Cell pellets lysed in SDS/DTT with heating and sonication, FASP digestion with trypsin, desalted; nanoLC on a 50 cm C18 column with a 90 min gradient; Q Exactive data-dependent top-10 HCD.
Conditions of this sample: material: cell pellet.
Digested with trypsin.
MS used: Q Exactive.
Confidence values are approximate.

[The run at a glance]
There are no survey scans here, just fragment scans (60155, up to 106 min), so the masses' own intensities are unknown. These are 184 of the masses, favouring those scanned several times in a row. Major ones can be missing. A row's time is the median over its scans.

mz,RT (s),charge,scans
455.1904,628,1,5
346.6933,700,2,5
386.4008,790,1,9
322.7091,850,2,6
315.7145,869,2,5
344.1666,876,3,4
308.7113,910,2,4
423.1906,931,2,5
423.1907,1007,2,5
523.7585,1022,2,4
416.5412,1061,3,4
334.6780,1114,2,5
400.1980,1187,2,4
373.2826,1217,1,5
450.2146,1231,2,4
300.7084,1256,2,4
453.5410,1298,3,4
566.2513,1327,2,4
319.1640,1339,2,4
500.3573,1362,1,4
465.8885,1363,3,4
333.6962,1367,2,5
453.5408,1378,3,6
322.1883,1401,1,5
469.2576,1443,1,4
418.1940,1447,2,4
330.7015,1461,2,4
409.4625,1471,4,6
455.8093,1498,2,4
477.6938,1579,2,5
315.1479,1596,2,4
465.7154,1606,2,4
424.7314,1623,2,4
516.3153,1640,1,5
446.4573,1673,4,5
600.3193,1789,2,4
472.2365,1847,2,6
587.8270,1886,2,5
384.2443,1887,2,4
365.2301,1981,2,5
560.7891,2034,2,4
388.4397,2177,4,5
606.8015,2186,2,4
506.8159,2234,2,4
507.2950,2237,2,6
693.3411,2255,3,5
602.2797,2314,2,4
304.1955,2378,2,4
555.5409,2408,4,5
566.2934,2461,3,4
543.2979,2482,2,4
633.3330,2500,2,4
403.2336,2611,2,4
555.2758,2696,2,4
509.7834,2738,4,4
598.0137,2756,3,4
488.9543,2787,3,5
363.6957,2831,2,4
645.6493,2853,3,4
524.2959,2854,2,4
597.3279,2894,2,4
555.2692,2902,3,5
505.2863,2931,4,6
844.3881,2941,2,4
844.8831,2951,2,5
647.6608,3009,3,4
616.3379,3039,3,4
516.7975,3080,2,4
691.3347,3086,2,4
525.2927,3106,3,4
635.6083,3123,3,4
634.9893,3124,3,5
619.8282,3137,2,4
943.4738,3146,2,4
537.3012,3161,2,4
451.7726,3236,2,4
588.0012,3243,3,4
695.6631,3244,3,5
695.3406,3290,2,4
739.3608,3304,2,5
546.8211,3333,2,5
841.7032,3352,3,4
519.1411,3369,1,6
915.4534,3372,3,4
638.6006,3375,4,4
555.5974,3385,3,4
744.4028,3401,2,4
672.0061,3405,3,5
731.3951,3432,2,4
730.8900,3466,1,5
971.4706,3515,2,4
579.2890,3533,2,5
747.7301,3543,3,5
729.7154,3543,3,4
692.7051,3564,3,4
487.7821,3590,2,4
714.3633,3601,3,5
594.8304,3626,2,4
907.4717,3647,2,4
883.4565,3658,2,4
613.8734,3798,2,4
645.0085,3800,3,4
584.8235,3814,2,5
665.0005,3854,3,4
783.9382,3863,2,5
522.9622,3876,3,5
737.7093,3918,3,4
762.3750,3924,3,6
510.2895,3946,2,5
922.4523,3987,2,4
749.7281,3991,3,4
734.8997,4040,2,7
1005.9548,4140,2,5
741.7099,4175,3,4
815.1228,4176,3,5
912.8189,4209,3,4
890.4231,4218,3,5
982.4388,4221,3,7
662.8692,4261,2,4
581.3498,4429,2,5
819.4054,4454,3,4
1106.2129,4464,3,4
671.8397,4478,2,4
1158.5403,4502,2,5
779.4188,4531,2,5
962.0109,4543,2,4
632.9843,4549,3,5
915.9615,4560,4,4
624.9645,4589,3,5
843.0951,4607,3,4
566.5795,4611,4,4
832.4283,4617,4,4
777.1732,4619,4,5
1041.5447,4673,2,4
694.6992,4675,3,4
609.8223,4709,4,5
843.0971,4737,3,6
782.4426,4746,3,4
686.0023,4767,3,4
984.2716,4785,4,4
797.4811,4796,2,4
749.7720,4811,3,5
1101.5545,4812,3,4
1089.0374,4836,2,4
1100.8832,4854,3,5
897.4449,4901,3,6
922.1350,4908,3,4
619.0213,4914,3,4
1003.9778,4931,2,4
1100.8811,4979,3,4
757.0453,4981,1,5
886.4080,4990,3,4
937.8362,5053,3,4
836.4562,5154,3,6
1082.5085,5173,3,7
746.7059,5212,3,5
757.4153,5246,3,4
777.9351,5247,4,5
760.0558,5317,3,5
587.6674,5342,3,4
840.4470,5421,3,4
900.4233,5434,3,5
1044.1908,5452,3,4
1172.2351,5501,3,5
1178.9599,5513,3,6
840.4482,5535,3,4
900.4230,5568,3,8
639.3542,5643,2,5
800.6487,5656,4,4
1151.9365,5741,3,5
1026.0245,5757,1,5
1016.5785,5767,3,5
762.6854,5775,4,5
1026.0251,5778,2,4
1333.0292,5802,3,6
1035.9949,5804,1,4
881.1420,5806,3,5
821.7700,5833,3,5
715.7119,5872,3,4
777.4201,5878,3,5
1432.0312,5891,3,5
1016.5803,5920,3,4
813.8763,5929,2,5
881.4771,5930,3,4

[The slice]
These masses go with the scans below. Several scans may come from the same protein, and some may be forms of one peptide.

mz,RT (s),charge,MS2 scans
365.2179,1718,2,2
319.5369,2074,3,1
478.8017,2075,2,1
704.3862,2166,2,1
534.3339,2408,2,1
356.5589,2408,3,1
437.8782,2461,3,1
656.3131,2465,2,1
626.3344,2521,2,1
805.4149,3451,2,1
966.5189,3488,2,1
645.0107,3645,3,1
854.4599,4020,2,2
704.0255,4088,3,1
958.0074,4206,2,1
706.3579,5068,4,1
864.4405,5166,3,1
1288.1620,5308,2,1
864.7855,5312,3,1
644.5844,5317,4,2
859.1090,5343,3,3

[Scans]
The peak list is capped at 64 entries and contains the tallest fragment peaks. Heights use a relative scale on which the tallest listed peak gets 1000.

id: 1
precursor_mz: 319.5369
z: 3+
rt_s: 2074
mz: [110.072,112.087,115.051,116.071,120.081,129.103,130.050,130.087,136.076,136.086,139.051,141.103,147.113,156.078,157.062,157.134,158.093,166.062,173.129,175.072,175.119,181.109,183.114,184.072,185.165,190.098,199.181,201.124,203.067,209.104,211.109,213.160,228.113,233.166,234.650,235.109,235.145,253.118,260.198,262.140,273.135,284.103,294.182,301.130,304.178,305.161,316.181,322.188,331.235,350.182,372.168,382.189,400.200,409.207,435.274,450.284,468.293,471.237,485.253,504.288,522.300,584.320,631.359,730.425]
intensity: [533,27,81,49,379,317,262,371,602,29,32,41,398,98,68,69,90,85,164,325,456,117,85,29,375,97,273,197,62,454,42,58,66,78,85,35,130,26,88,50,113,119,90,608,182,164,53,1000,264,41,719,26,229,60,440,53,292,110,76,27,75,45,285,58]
Candidate: LLVYHALK [0.99]
Protein: Citrate lyase subunit beta (citE, A0A0B7GXI8, Treponema phagedenis)
Fragment ions: y1 = 147.113 | y2 = 260.198 | y3 = 331.235 | y4 = 468.293 | y4^2 = 234.650 | y5 = 631.359 | y5^2 = 316.181 | y6 = 730.425 | y1-H2O = 129.103 | y1-NH3 = 130.087 | y4-H2O = 450.284 | a2 = 199.181 | internal-HAL = 322.188 | internal-YHA = 372.168 | internal-VYH = 400.200 | internal-VYHA = 471.237 | internal-YHAL = 485.253 | imm. H = 110.072 | imm. Y = 136.076

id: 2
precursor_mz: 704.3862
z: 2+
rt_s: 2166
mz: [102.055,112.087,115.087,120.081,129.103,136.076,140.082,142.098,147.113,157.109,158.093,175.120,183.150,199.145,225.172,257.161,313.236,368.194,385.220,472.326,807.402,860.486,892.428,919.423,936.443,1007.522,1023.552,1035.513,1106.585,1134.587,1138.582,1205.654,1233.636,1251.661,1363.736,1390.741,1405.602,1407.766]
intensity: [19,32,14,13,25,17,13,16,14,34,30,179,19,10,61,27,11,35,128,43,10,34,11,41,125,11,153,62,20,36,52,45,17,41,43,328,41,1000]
Candidate: RIDYGTTEVVVR [0.99]
Protein: Citrate lyase subunit beta (citE, A0A0B7GXI8, Treponema phagedenis)
Fragment ions: y1 = 175.120 | y4 = 472.326 | y8 = 860.486 | y9 = 1023.552 | y10 = 1138.582 | y11 = 1251.661 | b3 = 385.220 | b7 = 807.402 | b8 = 936.443 | b9 = 1035.513 | b10 = 1134.587 | y1-H2O = 157.109 | y1-NH3 = 158.093 | y2-NH3 = 257.161 | b3-NH3 = 368.194 | b8-NH3 = 919.423 | a9 = 1007.522 | a10 = 1106.585 | precursor = 1407.766 | imm. E = 102.055 | imm. R-NH3 = 112.087 | imm. Y = 136.076

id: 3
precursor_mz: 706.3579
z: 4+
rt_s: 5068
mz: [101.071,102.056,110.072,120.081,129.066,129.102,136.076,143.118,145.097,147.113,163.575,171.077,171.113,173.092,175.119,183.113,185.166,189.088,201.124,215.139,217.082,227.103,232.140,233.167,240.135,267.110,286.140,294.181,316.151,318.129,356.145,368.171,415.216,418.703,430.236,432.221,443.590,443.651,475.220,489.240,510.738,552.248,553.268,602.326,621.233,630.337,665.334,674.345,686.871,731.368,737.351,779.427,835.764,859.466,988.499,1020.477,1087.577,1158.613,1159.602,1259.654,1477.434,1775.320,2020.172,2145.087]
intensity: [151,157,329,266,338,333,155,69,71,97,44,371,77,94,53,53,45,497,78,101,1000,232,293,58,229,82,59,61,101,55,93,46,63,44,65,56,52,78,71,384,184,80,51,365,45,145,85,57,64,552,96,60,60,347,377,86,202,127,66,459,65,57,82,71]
Candidate: TDTPEEIHEVDALITAVEKEIGAEGR [0.99]
Protein: Citrate lyase subunit beta (citE, A0A0B7GXI8, Treponema phagedenis)
Fragment ions: y1 = 175.119 | y2 = 232.140 | y4 = 432.221 | y5 = 489.240 | y6 = 602.326 | y7 = 731.368 | y8 = 859.466 | y8^2 = 430.236 | y9 = 988.499 | y10 = 1087.577 | y11 = 1158.613 | y12 = 1259.654 | y12^2 = 630.337 | y13^2 = 686.871 | y23^3 = 835.764 | b2 = 217.082 | b3 = 318.129 | a2 = 189.088 | internal-GA-CO = 101.071 | internal-GA = 129.066 | internal-AV-CO = 143.118 | internal-TA-CO = 145.097 | internal-AV = 171.113 | internal-TA = 173.092 | internal-IT = 215.139 | internal-PE = 227.103 | internal-HE = 267.110 | internal-VDA = 286.140 | internal-PEE = 356.145 | imm. E = 102.056 | imm. H = 110.072

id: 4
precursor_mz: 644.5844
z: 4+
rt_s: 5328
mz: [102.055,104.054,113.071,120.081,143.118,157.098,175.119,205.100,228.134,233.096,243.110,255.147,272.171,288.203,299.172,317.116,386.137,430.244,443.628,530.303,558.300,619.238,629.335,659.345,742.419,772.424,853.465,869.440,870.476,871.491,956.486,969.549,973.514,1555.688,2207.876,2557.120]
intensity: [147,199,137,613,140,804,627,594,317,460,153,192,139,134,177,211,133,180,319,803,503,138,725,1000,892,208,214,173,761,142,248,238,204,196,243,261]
Candidate: TMMMAAIESATGIINAVQIAQASPR [0.90]
Protein: Citrate lyase subunit beta (citE, A0A0B7GXI8, Treponema phagedenis)
Fragment ions: y1 = 175.119 | y2 = 272.171 | y4 = 430.244 | y5 = 558.300 | y6 = 629.335 | y7 = 742.419 | y8 = 870.476 | y9 = 969.549 | b2 = 233.096 | y2-NH3 = 255.147 | y8-NH3 = 853.465 | b6-H2O = 619.238 | a2 = 205.100 | internal-IN = 228.134 | internal-INA = 299.172 | imm. E = 102.055 | imm. M = 104.054

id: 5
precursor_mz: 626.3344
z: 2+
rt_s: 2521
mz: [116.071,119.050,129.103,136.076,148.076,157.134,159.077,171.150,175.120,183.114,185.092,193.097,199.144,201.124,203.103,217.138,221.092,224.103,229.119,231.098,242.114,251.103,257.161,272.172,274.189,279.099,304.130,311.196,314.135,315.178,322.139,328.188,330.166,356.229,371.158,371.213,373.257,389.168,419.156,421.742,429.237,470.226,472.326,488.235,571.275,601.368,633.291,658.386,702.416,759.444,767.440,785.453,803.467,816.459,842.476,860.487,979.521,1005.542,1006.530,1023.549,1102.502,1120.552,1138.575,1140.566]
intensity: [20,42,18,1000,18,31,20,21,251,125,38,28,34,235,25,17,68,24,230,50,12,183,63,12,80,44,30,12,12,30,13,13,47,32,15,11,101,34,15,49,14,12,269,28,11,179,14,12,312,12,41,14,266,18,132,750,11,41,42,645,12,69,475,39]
Compared with scan 2, the neutral mass is about 156.10 Da lighter. The peaks in common include that scan's y1, y4, y8, y9 and y10. Shifted by that mass: that scan's b3 to 229.119 (b2 here).
Candidate: IDYGTTEVVVR [0.99]
Protein: Citrate lyase subunit beta (citE, A0A0B7GXI8, Treponema phagedenis)
Fragment ions: y1 = 175.120 | y2 = 274.189 | y3 = 373.257 | y4 = 472.326 | y5 = 601.368 | y6 = 702.416 | y7 = 803.467 | y8 = 860.487 | y9 = 1023.549 | y10 = 1138.575 | b2 = 229.119 | y2-NH3 = 257.161 | y3-NH3 = 356.229 | y7-H2O = 785.453 | y8-H2O = 842.476 | y8-H2O^2 = 421.742 | y9-H2O = 1005.542 | y9-NH3 = 1006.530 | b6-H2O = 633.291 | a2 = 201.124 | internal-GT = 159.077 | internal-VV-CO = 171.150 | internal-TT-H2O = 185.092 | internal-YG-CO = 193.097 | internal-VV = 199.144 | internal-TT = 203.103 | internal-YG = 221.092 | internal-TE = 231.098 | internal-DY-CO = 251.103 | internal-DY = 279.099 | internal-YGT-H2O = 304.130 | internal-YGT = 322.139 | internal-EVV = 328.188 | internal-TEV = 330.166 | internal-GTTE = 389.168 | internal-TEVV = 429.237 | imm. Y = 136.076

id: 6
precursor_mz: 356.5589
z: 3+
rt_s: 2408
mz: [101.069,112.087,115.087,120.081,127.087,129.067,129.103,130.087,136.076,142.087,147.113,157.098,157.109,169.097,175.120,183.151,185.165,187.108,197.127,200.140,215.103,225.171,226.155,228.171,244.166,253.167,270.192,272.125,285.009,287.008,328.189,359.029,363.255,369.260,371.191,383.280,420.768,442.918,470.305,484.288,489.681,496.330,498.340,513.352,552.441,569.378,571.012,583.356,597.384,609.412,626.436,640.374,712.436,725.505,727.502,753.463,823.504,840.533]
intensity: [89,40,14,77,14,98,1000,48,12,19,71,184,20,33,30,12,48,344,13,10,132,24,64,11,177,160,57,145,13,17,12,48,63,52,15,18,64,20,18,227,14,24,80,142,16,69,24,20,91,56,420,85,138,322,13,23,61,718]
Candidate: AGVDVIRLPK [0.99]
Protein: Citrate lyase subunit beta (citE, A0A0B7GXI8, Treponema phagedenis)
Fragment ions: y1 = 147.113 | y2 = 244.166 | y4 = 513.352 | y5 = 626.436 | y6 = 725.505 | y6^2 = 363.255 | y7 = 840.533 | y7^2 = 420.768 | y8^2 = 470.305 | b2 = 129.067 | y1-H2O = 129.103 | y1-NH3 = 130.087 | y2-H2O = 226.155 | y4-NH3 = 496.330 | y5-NH3 = 609.412 | y7-NH3 = 823.504 | a3 = 200.140 | internal-GVD = 272.125 | internal-DVI = 328.189 | internal-VIR = 369.260 | internal-GVDV = 371.191 | internal-IRL = 383.280 | internal-DVIR = 484.288 | imm. R-NH3 = 112.087

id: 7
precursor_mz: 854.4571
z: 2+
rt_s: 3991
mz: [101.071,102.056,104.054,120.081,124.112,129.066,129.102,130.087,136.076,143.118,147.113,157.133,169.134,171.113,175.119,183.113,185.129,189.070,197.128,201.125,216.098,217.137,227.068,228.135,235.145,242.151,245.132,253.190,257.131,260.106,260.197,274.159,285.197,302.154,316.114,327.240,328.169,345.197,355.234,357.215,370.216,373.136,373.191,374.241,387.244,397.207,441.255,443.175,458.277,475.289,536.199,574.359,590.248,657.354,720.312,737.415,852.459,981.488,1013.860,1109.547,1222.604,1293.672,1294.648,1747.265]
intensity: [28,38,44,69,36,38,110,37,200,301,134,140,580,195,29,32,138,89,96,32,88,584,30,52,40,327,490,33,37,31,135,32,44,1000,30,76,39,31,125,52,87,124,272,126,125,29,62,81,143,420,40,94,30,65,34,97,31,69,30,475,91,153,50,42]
Candidate: LMGIALGAEDYVTNLK [0.99]
Protein: Citrate lyase subunit beta (citE, A0A0B7GXI8, Treponema phagedenis)
Fragment ions: y1 = 147.113 | y2 = 260.197 | y3 = 374.241 | y4 = 475.289 | y5 = 574.359 | y6 = 737.415 | y7 = 852.459 | y8 = 981.488 | y10 = 1109.547 | y12 = 1293.672 | b2 = 245.132 | b3 = 302.154 | y1-H2O = 129.102 | y1-NH3 = 130.087 | y3-NH3 = 357.215 | a2 = 217.137 | a3 = 274.159 | internal-GA-CO = 101.071 | internal-GA = 129.066 | internal-GI-CO = 143.118 | internal-IA-CO = 157.133 | internal-GI = 171.113 | internal-VT-H2O = 183.113 | internal-IA = 185.129 | internal-MG = 189.070 | internal-VT = 201.125 | internal-TN = 216.098 | internal-NL = 228.135 | internal-GIA = 242.151 | internal-AED = 316.114 | internal-GIAL = 355.234 | internal-GAED = 373.136 | internal-MGIA = 373.191 | imm. E = 102.056 | imm. M = 104.054 | imm. Y = 136.076

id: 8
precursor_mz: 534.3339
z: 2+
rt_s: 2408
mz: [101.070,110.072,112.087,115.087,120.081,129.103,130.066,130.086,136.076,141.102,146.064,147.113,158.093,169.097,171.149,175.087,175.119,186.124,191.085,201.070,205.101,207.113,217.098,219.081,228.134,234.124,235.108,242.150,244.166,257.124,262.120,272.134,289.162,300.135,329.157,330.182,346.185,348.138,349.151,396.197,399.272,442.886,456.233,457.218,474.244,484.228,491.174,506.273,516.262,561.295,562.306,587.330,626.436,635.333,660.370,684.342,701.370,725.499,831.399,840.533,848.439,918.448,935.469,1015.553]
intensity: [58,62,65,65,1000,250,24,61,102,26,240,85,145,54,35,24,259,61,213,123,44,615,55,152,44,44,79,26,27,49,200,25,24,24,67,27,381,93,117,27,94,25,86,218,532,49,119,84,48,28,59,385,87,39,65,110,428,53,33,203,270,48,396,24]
The same neutral mass as scan 6, at another charge and at about the same time. Recurring here: that scan's y1, y2, y5, y6 and y7.
Candidate: AGVDVIRLPK [0.90]
Protein: Citrate lyase subunit beta (citE, A0A0B7GXI8, Treponema phagedenis)
Fragment ions: y1 = 147.113 | y2 = 244.166 | y5 = 626.436 | y6 = 725.499 | y7 = 840.533 | b3 = 228.134 | y1-H2O = 129.103 | y1-NH3 = 130.086 | a2 = 101.070 | imm. R-NH3 = 112.087
Apparently also in the isolation window: MSFNIQGGGR (2+), giving y1 = 175.119 | b2 = 219.081 | y3 = 289.162 | y4 = 346.185 | y5 = 474.244 | y6 = 587.330 | y7 = 701.370 | y8 = 848.439 | y9 = 935.469

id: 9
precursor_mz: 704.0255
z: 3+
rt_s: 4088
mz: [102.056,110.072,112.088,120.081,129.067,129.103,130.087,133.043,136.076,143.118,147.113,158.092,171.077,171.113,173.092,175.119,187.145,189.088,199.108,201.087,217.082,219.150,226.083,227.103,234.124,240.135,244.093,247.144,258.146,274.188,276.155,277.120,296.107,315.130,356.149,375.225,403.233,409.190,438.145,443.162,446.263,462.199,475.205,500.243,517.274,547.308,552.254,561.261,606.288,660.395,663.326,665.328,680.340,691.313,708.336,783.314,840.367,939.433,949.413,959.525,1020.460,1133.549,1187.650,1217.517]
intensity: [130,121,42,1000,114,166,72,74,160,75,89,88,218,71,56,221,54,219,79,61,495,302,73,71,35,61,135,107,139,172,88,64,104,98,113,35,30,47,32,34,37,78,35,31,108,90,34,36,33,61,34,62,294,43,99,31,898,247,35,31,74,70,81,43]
Against scan 3, the neutral mass is about 712.35 Da lighter. The peaks in common include scan 3's b2. Moved by the same mass: scan 3's y8 to 147.113 (y1 here), y9 to 276.155 (y2 here), y10 to 375.225 (y3 here), y11 to 446.263 (y4 here), y12 to 547.308 (y5 here).
Candidate: TDTPEEIHEVDALITAVEK [0.99]
Protein: Citrate lyase subunit beta (citE, A0A0B7GXI8, Treponema phagedenis)
Fragment ions: y1 = 147.113 | y2 = 276.155 | y3 = 375.225 | y4 = 446.263 | y5 = 547.308 | y6 = 660.395 | y11 = 1187.650 | b2 = 217.082 | y1-H2O = 129.103 | y1-NH3 = 130.087 | y2-H2O = 258.146 | a2 = 189.088 | imm. E = 102.056 | imm. H = 110.072
Apparently also in the isolation window: FVAENFFENAVC[Carbamidomethyl]YNEVR (3+), giving y1 = 175.119 | b2 = 247.144 | y2 = 274.188 | y3 = 403.233 | y4 = 517.274 | y5 = 680.340 | b6 = 708.336 | y6 = 840.367 | y7 = 939.433

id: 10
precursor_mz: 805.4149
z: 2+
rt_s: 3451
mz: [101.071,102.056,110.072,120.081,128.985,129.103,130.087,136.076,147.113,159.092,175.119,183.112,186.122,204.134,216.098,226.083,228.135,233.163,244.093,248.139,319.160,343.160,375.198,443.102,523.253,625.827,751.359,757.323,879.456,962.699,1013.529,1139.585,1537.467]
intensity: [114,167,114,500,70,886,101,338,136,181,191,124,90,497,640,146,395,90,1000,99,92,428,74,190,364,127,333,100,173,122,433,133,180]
Candidate: NEVQFIKDLGFDGK [0.99]
Protein: Citrate lyase subunit beta (citE, A0A0B7GXI8, Treponema phagedenis)
Fragment ions: y1 = 147.113 | y2 = 204.134 | y3 = 319.160 | y5 = 523.253 | y7 = 751.359 | y8 = 879.456 | b2 = 244.093 | b3 = 343.160 | y1-H2O = 129.103 | y1-NH3 = 130.087 | y2-H2O = 186.122 | y11-NH3^2 = 625.827 | b2-H2O = 226.083 | a2 = 216.098 | internal-VQ = 228.135 | imm. Q = 101.071 | imm. E = 102.056 | imm. F = 120.081

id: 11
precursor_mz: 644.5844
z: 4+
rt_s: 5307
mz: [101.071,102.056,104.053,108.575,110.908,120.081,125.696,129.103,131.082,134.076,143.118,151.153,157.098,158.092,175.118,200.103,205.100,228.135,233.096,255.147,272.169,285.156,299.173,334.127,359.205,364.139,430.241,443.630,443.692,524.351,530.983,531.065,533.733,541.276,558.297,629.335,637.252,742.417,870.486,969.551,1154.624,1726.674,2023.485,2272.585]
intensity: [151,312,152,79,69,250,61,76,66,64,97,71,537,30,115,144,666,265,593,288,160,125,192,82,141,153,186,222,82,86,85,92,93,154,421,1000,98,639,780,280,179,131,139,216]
Same precursor as scan 4 and at about the same time. The peaks in common include that scan's y1, y2, y4, y5, y6, y7, y8 and y9.
Candidate: TMMMAAIESATGIINAVQIAQASPR [0.99]
Protein: Citrate lyase subunit beta (citE, A0A0B7GXI8, Treponema phagedenis)
Fragment ions: y1 = 175.118 | y2 = 272.169 | y3 = 359.205 | y4 = 430.241 | y5 = 558.297 | y6 = 629.335 | y7 = 742.417 | y8 = 870.486 | y9 = 969.551 | y11 = 1154.624 | b2 = 233.096 | b3 = 364.139 | b6 = 637.252 | y1-NH3 = 158.092 | y2-NH3 = 255.147 | y5-NH3 = 541.276 | a2 = 205.100 | internal-AQ = 200.103 | internal-IN = 228.135 | internal-NAV = 285.156 | internal-INA = 299.173 | internal-MMA = 334.127 | imm. Q = 101.071 | imm. E = 102.056 | imm. M = 104.053

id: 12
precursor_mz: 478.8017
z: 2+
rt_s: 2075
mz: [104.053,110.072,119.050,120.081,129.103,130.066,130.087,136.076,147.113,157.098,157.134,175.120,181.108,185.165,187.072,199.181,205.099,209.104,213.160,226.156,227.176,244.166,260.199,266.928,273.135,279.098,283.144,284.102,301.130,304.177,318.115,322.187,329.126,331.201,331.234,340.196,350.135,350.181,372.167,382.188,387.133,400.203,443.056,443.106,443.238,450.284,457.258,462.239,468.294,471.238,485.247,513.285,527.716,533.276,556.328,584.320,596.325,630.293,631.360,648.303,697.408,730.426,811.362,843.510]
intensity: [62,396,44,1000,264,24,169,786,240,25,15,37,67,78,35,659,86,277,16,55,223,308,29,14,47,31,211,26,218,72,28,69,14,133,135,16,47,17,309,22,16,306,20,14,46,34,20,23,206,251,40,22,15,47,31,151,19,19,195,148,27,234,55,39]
Same neutral mass as scan 1, at another charge and at about the same time. Shared peaks include that scan's y1, y2, y3, y4, y5 and y6.
Candidate: LLVYHALK [0.99]
Protein: Citrate lyase subunit beta (citE, A0A0B7GXI8, Treponema phagedenis)
Fragment ions: y1 = 147.113 | y2 = 260.199 | y3 = 331.234 | y4 = 468.294 | y5 = 631.360 | y6 = 730.426 | y7 = 843.510 | b2 = 227.176 | b6 = 697.408 | y1-H2O = 129.103 | y1-NH3 = 130.087 | y4-H2O = 450.284 | b6-H2O^2 = 340.196 | a2 = 199.181 | internal-HA-CO = 181.108 | internal-LV-CO = 185.165 | internal-HA = 209.104 | internal-LV = 213.160 | internal-YH-CO = 273.135 | internal-YH = 301.130 | internal-HAL = 322.187 | internal-YHA = 372.167 | internal-VYHA = 471.238 | internal-LVYH = 513.285 | imm. H = 110.072 | imm. Y = 136.076
Apparently also in the isolation window: FYDAMSPK (2+), giving y2 = 244.166 | y3 = 331.201 | y4 = 462.239 | y5 = 533.276 | y6 = 648.303

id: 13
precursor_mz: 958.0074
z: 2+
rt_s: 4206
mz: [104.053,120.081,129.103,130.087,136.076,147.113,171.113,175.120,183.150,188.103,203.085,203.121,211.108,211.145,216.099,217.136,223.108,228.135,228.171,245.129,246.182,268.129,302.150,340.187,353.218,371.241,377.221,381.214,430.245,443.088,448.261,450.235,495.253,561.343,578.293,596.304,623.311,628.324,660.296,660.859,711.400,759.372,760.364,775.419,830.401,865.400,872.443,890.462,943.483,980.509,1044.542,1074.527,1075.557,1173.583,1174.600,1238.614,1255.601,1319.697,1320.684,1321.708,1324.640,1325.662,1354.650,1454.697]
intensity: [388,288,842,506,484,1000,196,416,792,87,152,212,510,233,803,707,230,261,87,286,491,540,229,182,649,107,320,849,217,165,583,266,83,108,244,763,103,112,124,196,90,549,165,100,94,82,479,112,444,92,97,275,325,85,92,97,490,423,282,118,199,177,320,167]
Candidate: IN[Ammonia-loss]GLNTPFGKDDVIAMVK [0.70]; else none of these [0.30]
Protein: Citrate lyase subunit beta (citE, A0A0B7GXI8, Treponema phagedenis), if the peptide is right
Fragment ions: y1 = 147.113 | y2 = 246.182 | y3 = 377.221 | y4 = 448.261 | y5 = 561.343 | y8 = 890.462 | y12 = 1319.697 | b2 = 211.108 | b3 = 268.129 | b4 = 381.214 | b5 = 495.253 | b6 = 596.304 | b12 = 1255.601 | b13 = 1354.650 | y1-H2O = 129.103 | y1-NH3 = 130.087 | y2-H2O = 228.171 | y4-H2O = 430.245 | y8-H2O = 872.443 | b6-H2O = 578.293 | a4 = 353.218 | internal-GL = 171.113 | internal-NT-CO = 188.103 | internal-AM = 203.085 | internal-NT = 216.099 | internal-PF-CO = 217.136 | internal-LN = 228.135 | internal-PF = 245.129 | internal-PFG = 302.150 | internal-PFGKDD = 660.296 | imm. M = 104.053 | imm. F = 120.081

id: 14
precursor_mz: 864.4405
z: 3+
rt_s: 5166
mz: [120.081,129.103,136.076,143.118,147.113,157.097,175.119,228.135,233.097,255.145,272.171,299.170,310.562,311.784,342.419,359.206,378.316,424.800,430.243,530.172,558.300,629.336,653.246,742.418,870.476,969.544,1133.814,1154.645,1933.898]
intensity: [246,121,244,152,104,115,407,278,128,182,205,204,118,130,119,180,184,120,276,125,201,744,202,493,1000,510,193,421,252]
Against scan 4, this peptide measures about 15.99 Da heavier. The peaks in common include scan 4's y1, y2, y4, y5, y6, y7, y8 and y9.
Candidate: TMMM[Oxidation]AAIESATGIINAVQIAQASPR [0.55]; else TMM[Oxidation]MAAIESATGIINAVQIAQASPR [0.40]; else TM[Oxidation]MMAAIESATGIINAVQIAQASPR [0.05]
These differ only in where the modification sits.
Protein: Citrate lyase subunit beta (citE, A0A0B7GXI8, Treponema phagedenis)
Fragment ions for the leading candidate: y1 = 175.119 | y2 = 272.171 | y3 = 359.206 | y4 = 430.243 | y5 = 558.300 | y6 = 629.336 | y7 = 742.418 | y8 = 870.476 | y9 = 969.544 | y11 = 1154.645 | b2 = 233.097 | b6 = 653.246 | y2-NH3 = 255.145 | internal-IN = 228.135 | internal-INA = 299.170

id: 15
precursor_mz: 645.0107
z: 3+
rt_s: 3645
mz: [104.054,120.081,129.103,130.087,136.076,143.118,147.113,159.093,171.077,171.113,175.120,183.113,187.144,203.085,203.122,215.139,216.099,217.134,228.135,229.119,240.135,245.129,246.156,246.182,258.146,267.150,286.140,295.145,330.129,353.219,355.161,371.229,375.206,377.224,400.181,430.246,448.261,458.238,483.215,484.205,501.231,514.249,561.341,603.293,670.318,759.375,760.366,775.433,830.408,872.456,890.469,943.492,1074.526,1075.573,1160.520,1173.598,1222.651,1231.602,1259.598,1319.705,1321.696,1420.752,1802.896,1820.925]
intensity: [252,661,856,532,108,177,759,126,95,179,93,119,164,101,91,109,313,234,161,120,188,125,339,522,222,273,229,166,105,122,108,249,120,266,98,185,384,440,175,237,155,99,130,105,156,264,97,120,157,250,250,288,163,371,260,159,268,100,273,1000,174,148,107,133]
Candidate: IN[Deamidated]GLNTPFGKDDVIAMVK [0.95]
Protein: Citrate lyase subunit beta (citE, A0A0B7GXI8, Treponema phagedenis)
Fragment ions: y1 = 147.113 | y2 = 246.182 | y3 = 377.224 | y4 = 448.261 | y5 = 561.341 | y7 = 775.433 | y8 = 890.469 | y10 = 1075.573 | y11 = 1222.651 | y12 = 1319.705 | y13 = 1420.752 | b2 = 229.119 | b3 = 286.140 | y1-H2O = 129.103 | y1-NH3 = 130.087 | y4-H2O = 430.246 | y8-H2O = 872.456 | y17-NH3 = 1802.896 | a3 = 258.146 | internal-GL-CO = 143.118 | internal-GL = 171.113 | internal-AM = 203.085 | internal-NT = 216.099 | internal-PF-CO = 217.134 | internal-LN = 228.135 | internal-PF = 245.129 | internal-DDV = 330.129 | internal-N[Deamidated]GLN = 400.181 | imm. M = 104.054 | imm. F = 120.081

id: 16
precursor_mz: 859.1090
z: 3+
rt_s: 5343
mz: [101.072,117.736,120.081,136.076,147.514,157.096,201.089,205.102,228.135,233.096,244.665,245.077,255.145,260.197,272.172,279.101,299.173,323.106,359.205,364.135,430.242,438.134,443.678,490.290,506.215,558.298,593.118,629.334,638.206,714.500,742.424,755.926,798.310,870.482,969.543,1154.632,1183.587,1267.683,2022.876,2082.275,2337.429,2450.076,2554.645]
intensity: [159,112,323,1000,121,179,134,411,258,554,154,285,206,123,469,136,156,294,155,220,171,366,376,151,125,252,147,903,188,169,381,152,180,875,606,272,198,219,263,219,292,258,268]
The same neutral mass as scan 4, at another charge and at about the same time. The peaks in common include that scan's b2, y2, y4, y5, y6, y7, y8 and y9.
Candidate: TMMMAAIESATGIINAVQIAQASPR [0.90]
Protein: Citrate lyase subunit beta (citE, A0A0B7GXI8, Treponema phagedenis)
Fragment ions: y2 = 272.172 | y3 = 359.205 | y4 = 430.242 | y5 = 558.298 | y6 = 629.334 | y7 = 742.424 | y8 = 870.482 | y9 = 969.543 | y11 = 1154.632 | b2 = 233.096 | b3 = 364.135 | y2-NH3 = 255.145 | a2 = 205.102 | internal-IN = 228.135 | internal-INA = 299.173 | imm. Q = 101.072

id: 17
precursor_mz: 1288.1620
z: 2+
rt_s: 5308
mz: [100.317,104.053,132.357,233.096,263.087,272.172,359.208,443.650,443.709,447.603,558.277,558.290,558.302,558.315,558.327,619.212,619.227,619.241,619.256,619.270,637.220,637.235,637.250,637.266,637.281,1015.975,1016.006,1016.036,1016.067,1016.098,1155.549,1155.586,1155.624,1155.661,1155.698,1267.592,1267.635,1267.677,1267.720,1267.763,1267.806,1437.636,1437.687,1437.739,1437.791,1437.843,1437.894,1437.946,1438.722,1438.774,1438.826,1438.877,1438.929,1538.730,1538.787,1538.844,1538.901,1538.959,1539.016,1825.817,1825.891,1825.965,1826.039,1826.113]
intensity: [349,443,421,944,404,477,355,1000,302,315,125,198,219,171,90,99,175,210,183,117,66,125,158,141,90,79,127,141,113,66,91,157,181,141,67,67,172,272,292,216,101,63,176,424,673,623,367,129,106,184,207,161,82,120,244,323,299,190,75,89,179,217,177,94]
The same neutral mass as scan 4, at another charge and at about the same time. Recurring here: that scan's b2, y2 and y5.
Candidate: TMMMAAIESATGIINAVQIAQASPR [0.90]
Protein: Citrate lyase subunit beta (citE, A0A0B7GXI8, Treponema phagedenis)
Fragment ions: y2 = 272.172 | y3 = 359.208 | y5 = 558.302 | y12 = 1267.720 | y14 = 1437.843 | y15 = 1538.844 | y18 = 1825.965 | b2 = 233.096 | b6 = 637.250 | b6-H2O = 619.241 | imm. M = 104.053

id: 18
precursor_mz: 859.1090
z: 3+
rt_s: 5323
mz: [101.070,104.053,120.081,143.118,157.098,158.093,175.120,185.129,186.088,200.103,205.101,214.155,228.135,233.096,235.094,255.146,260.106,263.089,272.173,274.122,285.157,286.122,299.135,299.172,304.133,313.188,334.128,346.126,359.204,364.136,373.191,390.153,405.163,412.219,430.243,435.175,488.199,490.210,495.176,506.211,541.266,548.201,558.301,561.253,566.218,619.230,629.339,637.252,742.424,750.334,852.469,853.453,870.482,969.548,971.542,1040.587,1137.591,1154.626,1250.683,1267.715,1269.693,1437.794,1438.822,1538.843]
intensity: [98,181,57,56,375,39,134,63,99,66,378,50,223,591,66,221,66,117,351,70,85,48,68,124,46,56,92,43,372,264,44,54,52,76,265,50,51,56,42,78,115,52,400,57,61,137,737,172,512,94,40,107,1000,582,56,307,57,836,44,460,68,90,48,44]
Same precursor as scan 16 and at about the same time. The peaks in common include that scan's y3, y4, y5, y6, y7, y8, y9 and y11.
Candidate: TMMMAAIESATGIINAVQIAQASPR [0.99]
Protein: Citrate lyase subunit beta (citE, A0A0B7GXI8, Treponema phagedenis)
Fragment ions: y1 = 175.120 | y2 = 272.173 | y3 = 359.204 | y4 = 430.243 | y5 = 558.301 | y6 = 629.339 | y7 = 742.424 | y8 = 870.482 | y9 = 969.548 | y10 = 1040.587 | y11 = 1154.626 | y12 = 1267.715 | b2 = 233.096 | b3 = 364.136 | b4 = 495.176 | b5 = 566.218 | b6 = 637.252 | b7 = 750.334 | y1-NH3 = 158.093 | y2-NH3 = 255.146 | y8-H2O = 852.469 | y8-NH3 = 853.453 | y11-NH3 = 1137.591 | y12-NH3 = 1250.683 | b3-H2O = 346.126 | b5-H2O = 548.201 | a2 = 205.101 | internal-AI = 185.129 | internal-NA = 186.088 | internal-AQ = 200.103 | internal-IN = 228.135 | internal-MM-CO = 235.094 | internal-MM = 263.089 | internal-MAA = 274.122 | internal-NAV = 285.157 | internal-INA = 299.172 | internal-QIA = 313.188 | internal-MMA = 334.128 | internal-MMAA = 405.163 | imm. Q = 101.070 | imm. M = 104.053

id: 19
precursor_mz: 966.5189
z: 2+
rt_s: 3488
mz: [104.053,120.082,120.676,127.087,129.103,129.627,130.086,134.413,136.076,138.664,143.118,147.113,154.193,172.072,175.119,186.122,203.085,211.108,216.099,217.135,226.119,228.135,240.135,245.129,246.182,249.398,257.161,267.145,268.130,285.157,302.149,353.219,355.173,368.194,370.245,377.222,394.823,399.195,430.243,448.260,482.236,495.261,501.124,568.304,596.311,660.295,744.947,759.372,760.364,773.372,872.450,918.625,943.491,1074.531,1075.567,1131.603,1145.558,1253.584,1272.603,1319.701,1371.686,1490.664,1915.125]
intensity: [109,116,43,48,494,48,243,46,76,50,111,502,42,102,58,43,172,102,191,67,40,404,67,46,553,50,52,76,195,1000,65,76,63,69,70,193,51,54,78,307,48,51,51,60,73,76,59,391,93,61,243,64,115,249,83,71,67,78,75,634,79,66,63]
Relative to scan 15, this peptide measures about 0.99 Da lighter. Shared peaks include scan 15's y1, y2, y3, y4, y10 and y12. Moved by the same mass: that scan's b2 to 228.135, b3 to 285.157.
Candidate: INGLNTPFGKDDVIAMVK [0.99]
Protein: Citrate lyase subunit beta (citE, A0A0B7GXI8, Treponema phagedenis)
Fragment ions: y1 = 147.113 | y2 = 246.182 | y3 = 377.222 | y4 = 448.260 | y10 = 1075.567 | y12 = 1319.701 | b2 = 228.135 | b3 = 285.157 | b12 = 1272.603 | b13 = 1371.686 | y1-H2O = 129.103 | y1-NH3 = 130.086 | y8-H2O = 872.450 | b2-NH3 = 211.108 | b3-H2O = 267.145 | b3-NH3 = 268.130 | b5-NH3 = 495.261 | b6-NH3 = 596.311 | a3 = 257.161 | internal-NG = 172.072 | internal-GK = 186.122 | internal-AM = 203.085 | internal-NT = 216.099 | internal-PF-CO = 217.135 | internal-PF = 245.129 | internal-PFG = 302.149 | internal-PFGK = 430.243 | internal-PFGKDD = 660.295 | imm. M = 104.053 | imm. F = 120.082

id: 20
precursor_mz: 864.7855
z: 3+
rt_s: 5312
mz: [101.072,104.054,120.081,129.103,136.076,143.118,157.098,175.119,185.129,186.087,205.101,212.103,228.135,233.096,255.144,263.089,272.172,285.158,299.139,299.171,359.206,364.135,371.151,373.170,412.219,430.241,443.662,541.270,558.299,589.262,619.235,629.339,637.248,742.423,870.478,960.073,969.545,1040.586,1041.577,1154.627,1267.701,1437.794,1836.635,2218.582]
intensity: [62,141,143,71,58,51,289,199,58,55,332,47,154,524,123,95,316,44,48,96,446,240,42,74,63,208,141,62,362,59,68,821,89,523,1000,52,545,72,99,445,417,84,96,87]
Candidate: TMMM[Oxidation]AAIESATGIINAVQIAQASPR as its M+1 isotope [0.90]
Protein: Citrate lyase subunit beta (citE, A0A0B7GXI8, Treponema phagedenis)
Fragment ions: y1 = 175.119 | y2 = 272.172 | y3 = 359.206 | y4 = 430.241 | y5 = 558.299 | y6 = 629.339 | y7 = 742.423 | y8 = 870.478 | y9 = 969.545 | y10 = 1040.586 | y11 = 1154.627 | y12 = 1267.701 | b2 = 233.096 | b3 = 364.135 | y2-NH3 = 255.144 | y5-NH3 = 541.270 | a2 = 205.101 | internal-AI = 185.129 | internal-NA = 186.087 | internal-IN = 228.135 | internal-MM = 263.089 | internal-NAV = 285.158 | internal-INA = 299.171 | imm. Q = 101.072 | imm. M = 104.054

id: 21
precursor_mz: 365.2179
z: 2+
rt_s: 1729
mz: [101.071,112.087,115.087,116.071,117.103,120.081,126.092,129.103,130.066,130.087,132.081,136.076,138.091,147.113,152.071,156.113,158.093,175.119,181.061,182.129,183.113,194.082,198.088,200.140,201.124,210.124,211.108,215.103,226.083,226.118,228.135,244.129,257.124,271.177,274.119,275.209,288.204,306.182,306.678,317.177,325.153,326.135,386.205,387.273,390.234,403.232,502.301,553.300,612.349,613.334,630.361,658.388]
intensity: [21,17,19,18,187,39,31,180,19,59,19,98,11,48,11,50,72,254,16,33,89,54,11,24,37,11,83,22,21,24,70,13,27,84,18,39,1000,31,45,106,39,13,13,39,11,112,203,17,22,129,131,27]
Relative to scan 8, this peptide measures about 338.23 Da lighter. Recurring here: that scan's b3. Shifted by that mass: that scan's y5 to 288.204 (y2 here), y6 to 387.273 (y3 here), y7 to 502.301 (y4 here).
Candidate: AGVDVIR [0.99]
Protein: Citrate lyase subunit beta (citE, A0A0B7GXI8, Treponema phagedenis)
Fragment ions: y1 = 175.119 | y2 = 288.204 | y3 = 387.273 | y4 = 502.301 | y6 = 658.388 | b3 = 228.135 | y1-NH3 = 158.093 | y2-NH3 = 271.177 | b3-H2O = 210.124 | b4-H2O = 325.153 | a2 = 101.071 | a3 = 200.140 | internal-VD = 215.103 | imm. R-NH3 = 112.087

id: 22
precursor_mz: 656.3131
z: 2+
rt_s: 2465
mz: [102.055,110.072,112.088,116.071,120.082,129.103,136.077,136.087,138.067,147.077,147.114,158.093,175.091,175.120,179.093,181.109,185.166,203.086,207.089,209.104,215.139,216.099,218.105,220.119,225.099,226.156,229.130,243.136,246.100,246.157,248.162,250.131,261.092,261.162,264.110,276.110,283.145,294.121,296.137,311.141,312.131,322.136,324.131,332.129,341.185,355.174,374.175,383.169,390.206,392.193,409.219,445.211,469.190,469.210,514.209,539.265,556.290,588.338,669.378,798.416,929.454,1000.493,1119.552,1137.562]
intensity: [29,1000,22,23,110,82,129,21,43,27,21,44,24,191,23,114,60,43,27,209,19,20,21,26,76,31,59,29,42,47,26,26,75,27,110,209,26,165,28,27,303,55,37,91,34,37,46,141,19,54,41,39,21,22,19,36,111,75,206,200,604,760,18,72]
Candidate: SSHAMEIFYAR [0.99]
Protein: Citrate lyase subunit beta (citE, A0A0B7GXI8, Treponema phagedenis)
Fragment ions: y1 = 175.120 | y2 = 246.157 | y3 = 409.219 | y4 = 556.290 | y5 = 669.378 | y6 = 798.416 | y7 = 929.454 | y8 = 1000.493 | y9 = 1137.562 | b3 = 312.131 | b4 = 383.169 | b5 = 514.209 | y1-NH3 = 158.093 | y2-NH3 = 229.130 | y3-NH3 = 392.193 | y4-NH3 = 539.265 | y9-H2O = 1119.552 | b3-H2O = 294.121 | a2 = 147.077 | a4 = 355.174 | internal-AM-CO = 175.091 | internal-HA-CO = 181.109 | internal-AM = 203.086 | internal-SH-H2O = 207.089 | internal-HA = 209.104 | internal-EI-CO = 215.139 | internal-SH = 225.099 | internal-EI = 243.136 | internal-ME = 261.092 | internal-IF = 261.162 | internal-FY-CO = 283.145 | internal-SHA = 296.137 | internal-FY = 311.141 | internal-AME = 332.129 | internal-MEI = 374.175 | internal-EIF = 390.206 | internal-AMEI = 445.211 | internal-HAME = 469.190 | imm. E = 102.055 | imm. H = 110.072 | imm. R-NH3 = 112.088 | imm. F = 120.082 | imm. Y = 136.077

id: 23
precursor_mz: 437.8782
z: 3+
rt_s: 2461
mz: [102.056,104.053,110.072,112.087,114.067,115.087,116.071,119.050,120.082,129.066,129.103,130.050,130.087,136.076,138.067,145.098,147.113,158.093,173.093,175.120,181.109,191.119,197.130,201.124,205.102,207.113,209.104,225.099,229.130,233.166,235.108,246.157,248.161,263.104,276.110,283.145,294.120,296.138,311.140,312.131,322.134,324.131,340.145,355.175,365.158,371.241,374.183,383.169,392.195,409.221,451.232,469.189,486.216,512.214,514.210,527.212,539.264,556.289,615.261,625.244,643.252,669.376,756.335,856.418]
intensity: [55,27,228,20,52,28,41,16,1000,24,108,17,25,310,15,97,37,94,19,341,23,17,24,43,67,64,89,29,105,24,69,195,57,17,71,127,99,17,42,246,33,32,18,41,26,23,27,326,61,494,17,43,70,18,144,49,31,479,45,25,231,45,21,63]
The same neutral mass as scan 22, in a different charge state and at about the same time. Shared peaks include scan 22's b3, b4, b5, y1, y2, y3, y4 and y5.
Candidate: SSHAMEIFYAR [0.99]
Protein: Citrate lyase subunit beta (citE, A0A0B7GXI8, Treponema phagedenis)
Fragment ions: y1 = 175.120 | y2 = 246.157 | y3 = 409.221 | y4 = 556.289 | y5 = 669.376 | b3 = 312.131 | b4 = 383.169 | b5 = 514.210 | b6 = 643.252 | b6^2 = 322.134 | b7 = 756.335 | y1-NH3 = 158.093 | y2-NH3 = 229.130 | y3-NH3 = 392.195 | y4-NH3 = 539.264 | b3-H2O = 294.120 | b4-H2O = 365.158 | b6-H2O = 625.244 | a4 = 355.175 | a5 = 486.216 | a6 = 615.261 | internal-HA-CO = 181.109 | internal-YA-CO = 207.113 | internal-HA = 209.104 | internal-SH = 225.099 | internal-YA = 235.108 | internal-FY-CO = 283.145 | internal-SHA = 296.138 | internal-FY = 311.140 | internal-HAM = 340.145 | internal-HAME = 469.189 | imm. E = 102.056 | imm. M = 104.053 | imm. H = 110.072 | imm. R-NH3 = 112.087 | imm. F = 120.082 | imm. Y = 136.076

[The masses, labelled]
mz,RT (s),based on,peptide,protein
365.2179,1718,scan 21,AGVDVIR,citE
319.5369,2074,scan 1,LLVYHALK,citE
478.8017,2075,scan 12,LLVYHALK,citE
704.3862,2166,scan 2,RIDYGTTEVVVR,citE
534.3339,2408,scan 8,AGVDVIRLPK,citE
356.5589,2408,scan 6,AGVDVIRLPK,citE
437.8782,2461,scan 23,SSHAMEIFYAR,citE
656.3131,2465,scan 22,SSHAMEIFYAR,citE
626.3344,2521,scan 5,IDYGTTEVVVR,citE
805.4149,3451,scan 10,NEVQFIKDLGFDGK,citE
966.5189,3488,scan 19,INGLNTPFGKDDVIAMVK,citE
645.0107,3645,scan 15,IN[Deamidated]GLNTPFGKDDVIAMVK,citE
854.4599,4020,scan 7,LMGIALGAEDYVTNLK,citE
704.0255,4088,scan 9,TDTPEEIHEVDALITAVEK,citE
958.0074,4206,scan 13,IN[Ammonia-loss]GLNTPFGKDDVIAMVK (uncertain),"citE, if the peptide is right"
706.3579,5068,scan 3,TDTPEEIHEVDALITAVEKEIGAEGR,citE
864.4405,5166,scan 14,TMMM[Oxidation]AAIESATGIINAVQIAQASPR (site uncertain),citE
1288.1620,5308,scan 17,TMMMAAIESATGIINAVQIAQASPR,citE
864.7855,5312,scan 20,TMMM[Oxidation]AAIESATGIINAVQIAQASPR as its M+1 isotope,citE
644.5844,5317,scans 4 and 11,TMMMAAIESATGIINAVQIAQASPR,citE
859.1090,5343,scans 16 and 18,TMMMAAIESATGIINAVQIAQASPR,citE

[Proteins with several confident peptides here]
- Scans 1, 2, 3, 4, 5, 6, 7, 8, 9, 10, 11, 12, 14, 15, 16, 17, 18, 19, 20, 21, 22 and 23: 12 peptides of Citrate lyase subunit beta (citE, A0A0B7GXI8, Treponema phagedenis). These scans cover residues 51-165, 169-179 and 209-222 of its 296 residues. Scan 13 may belong here too.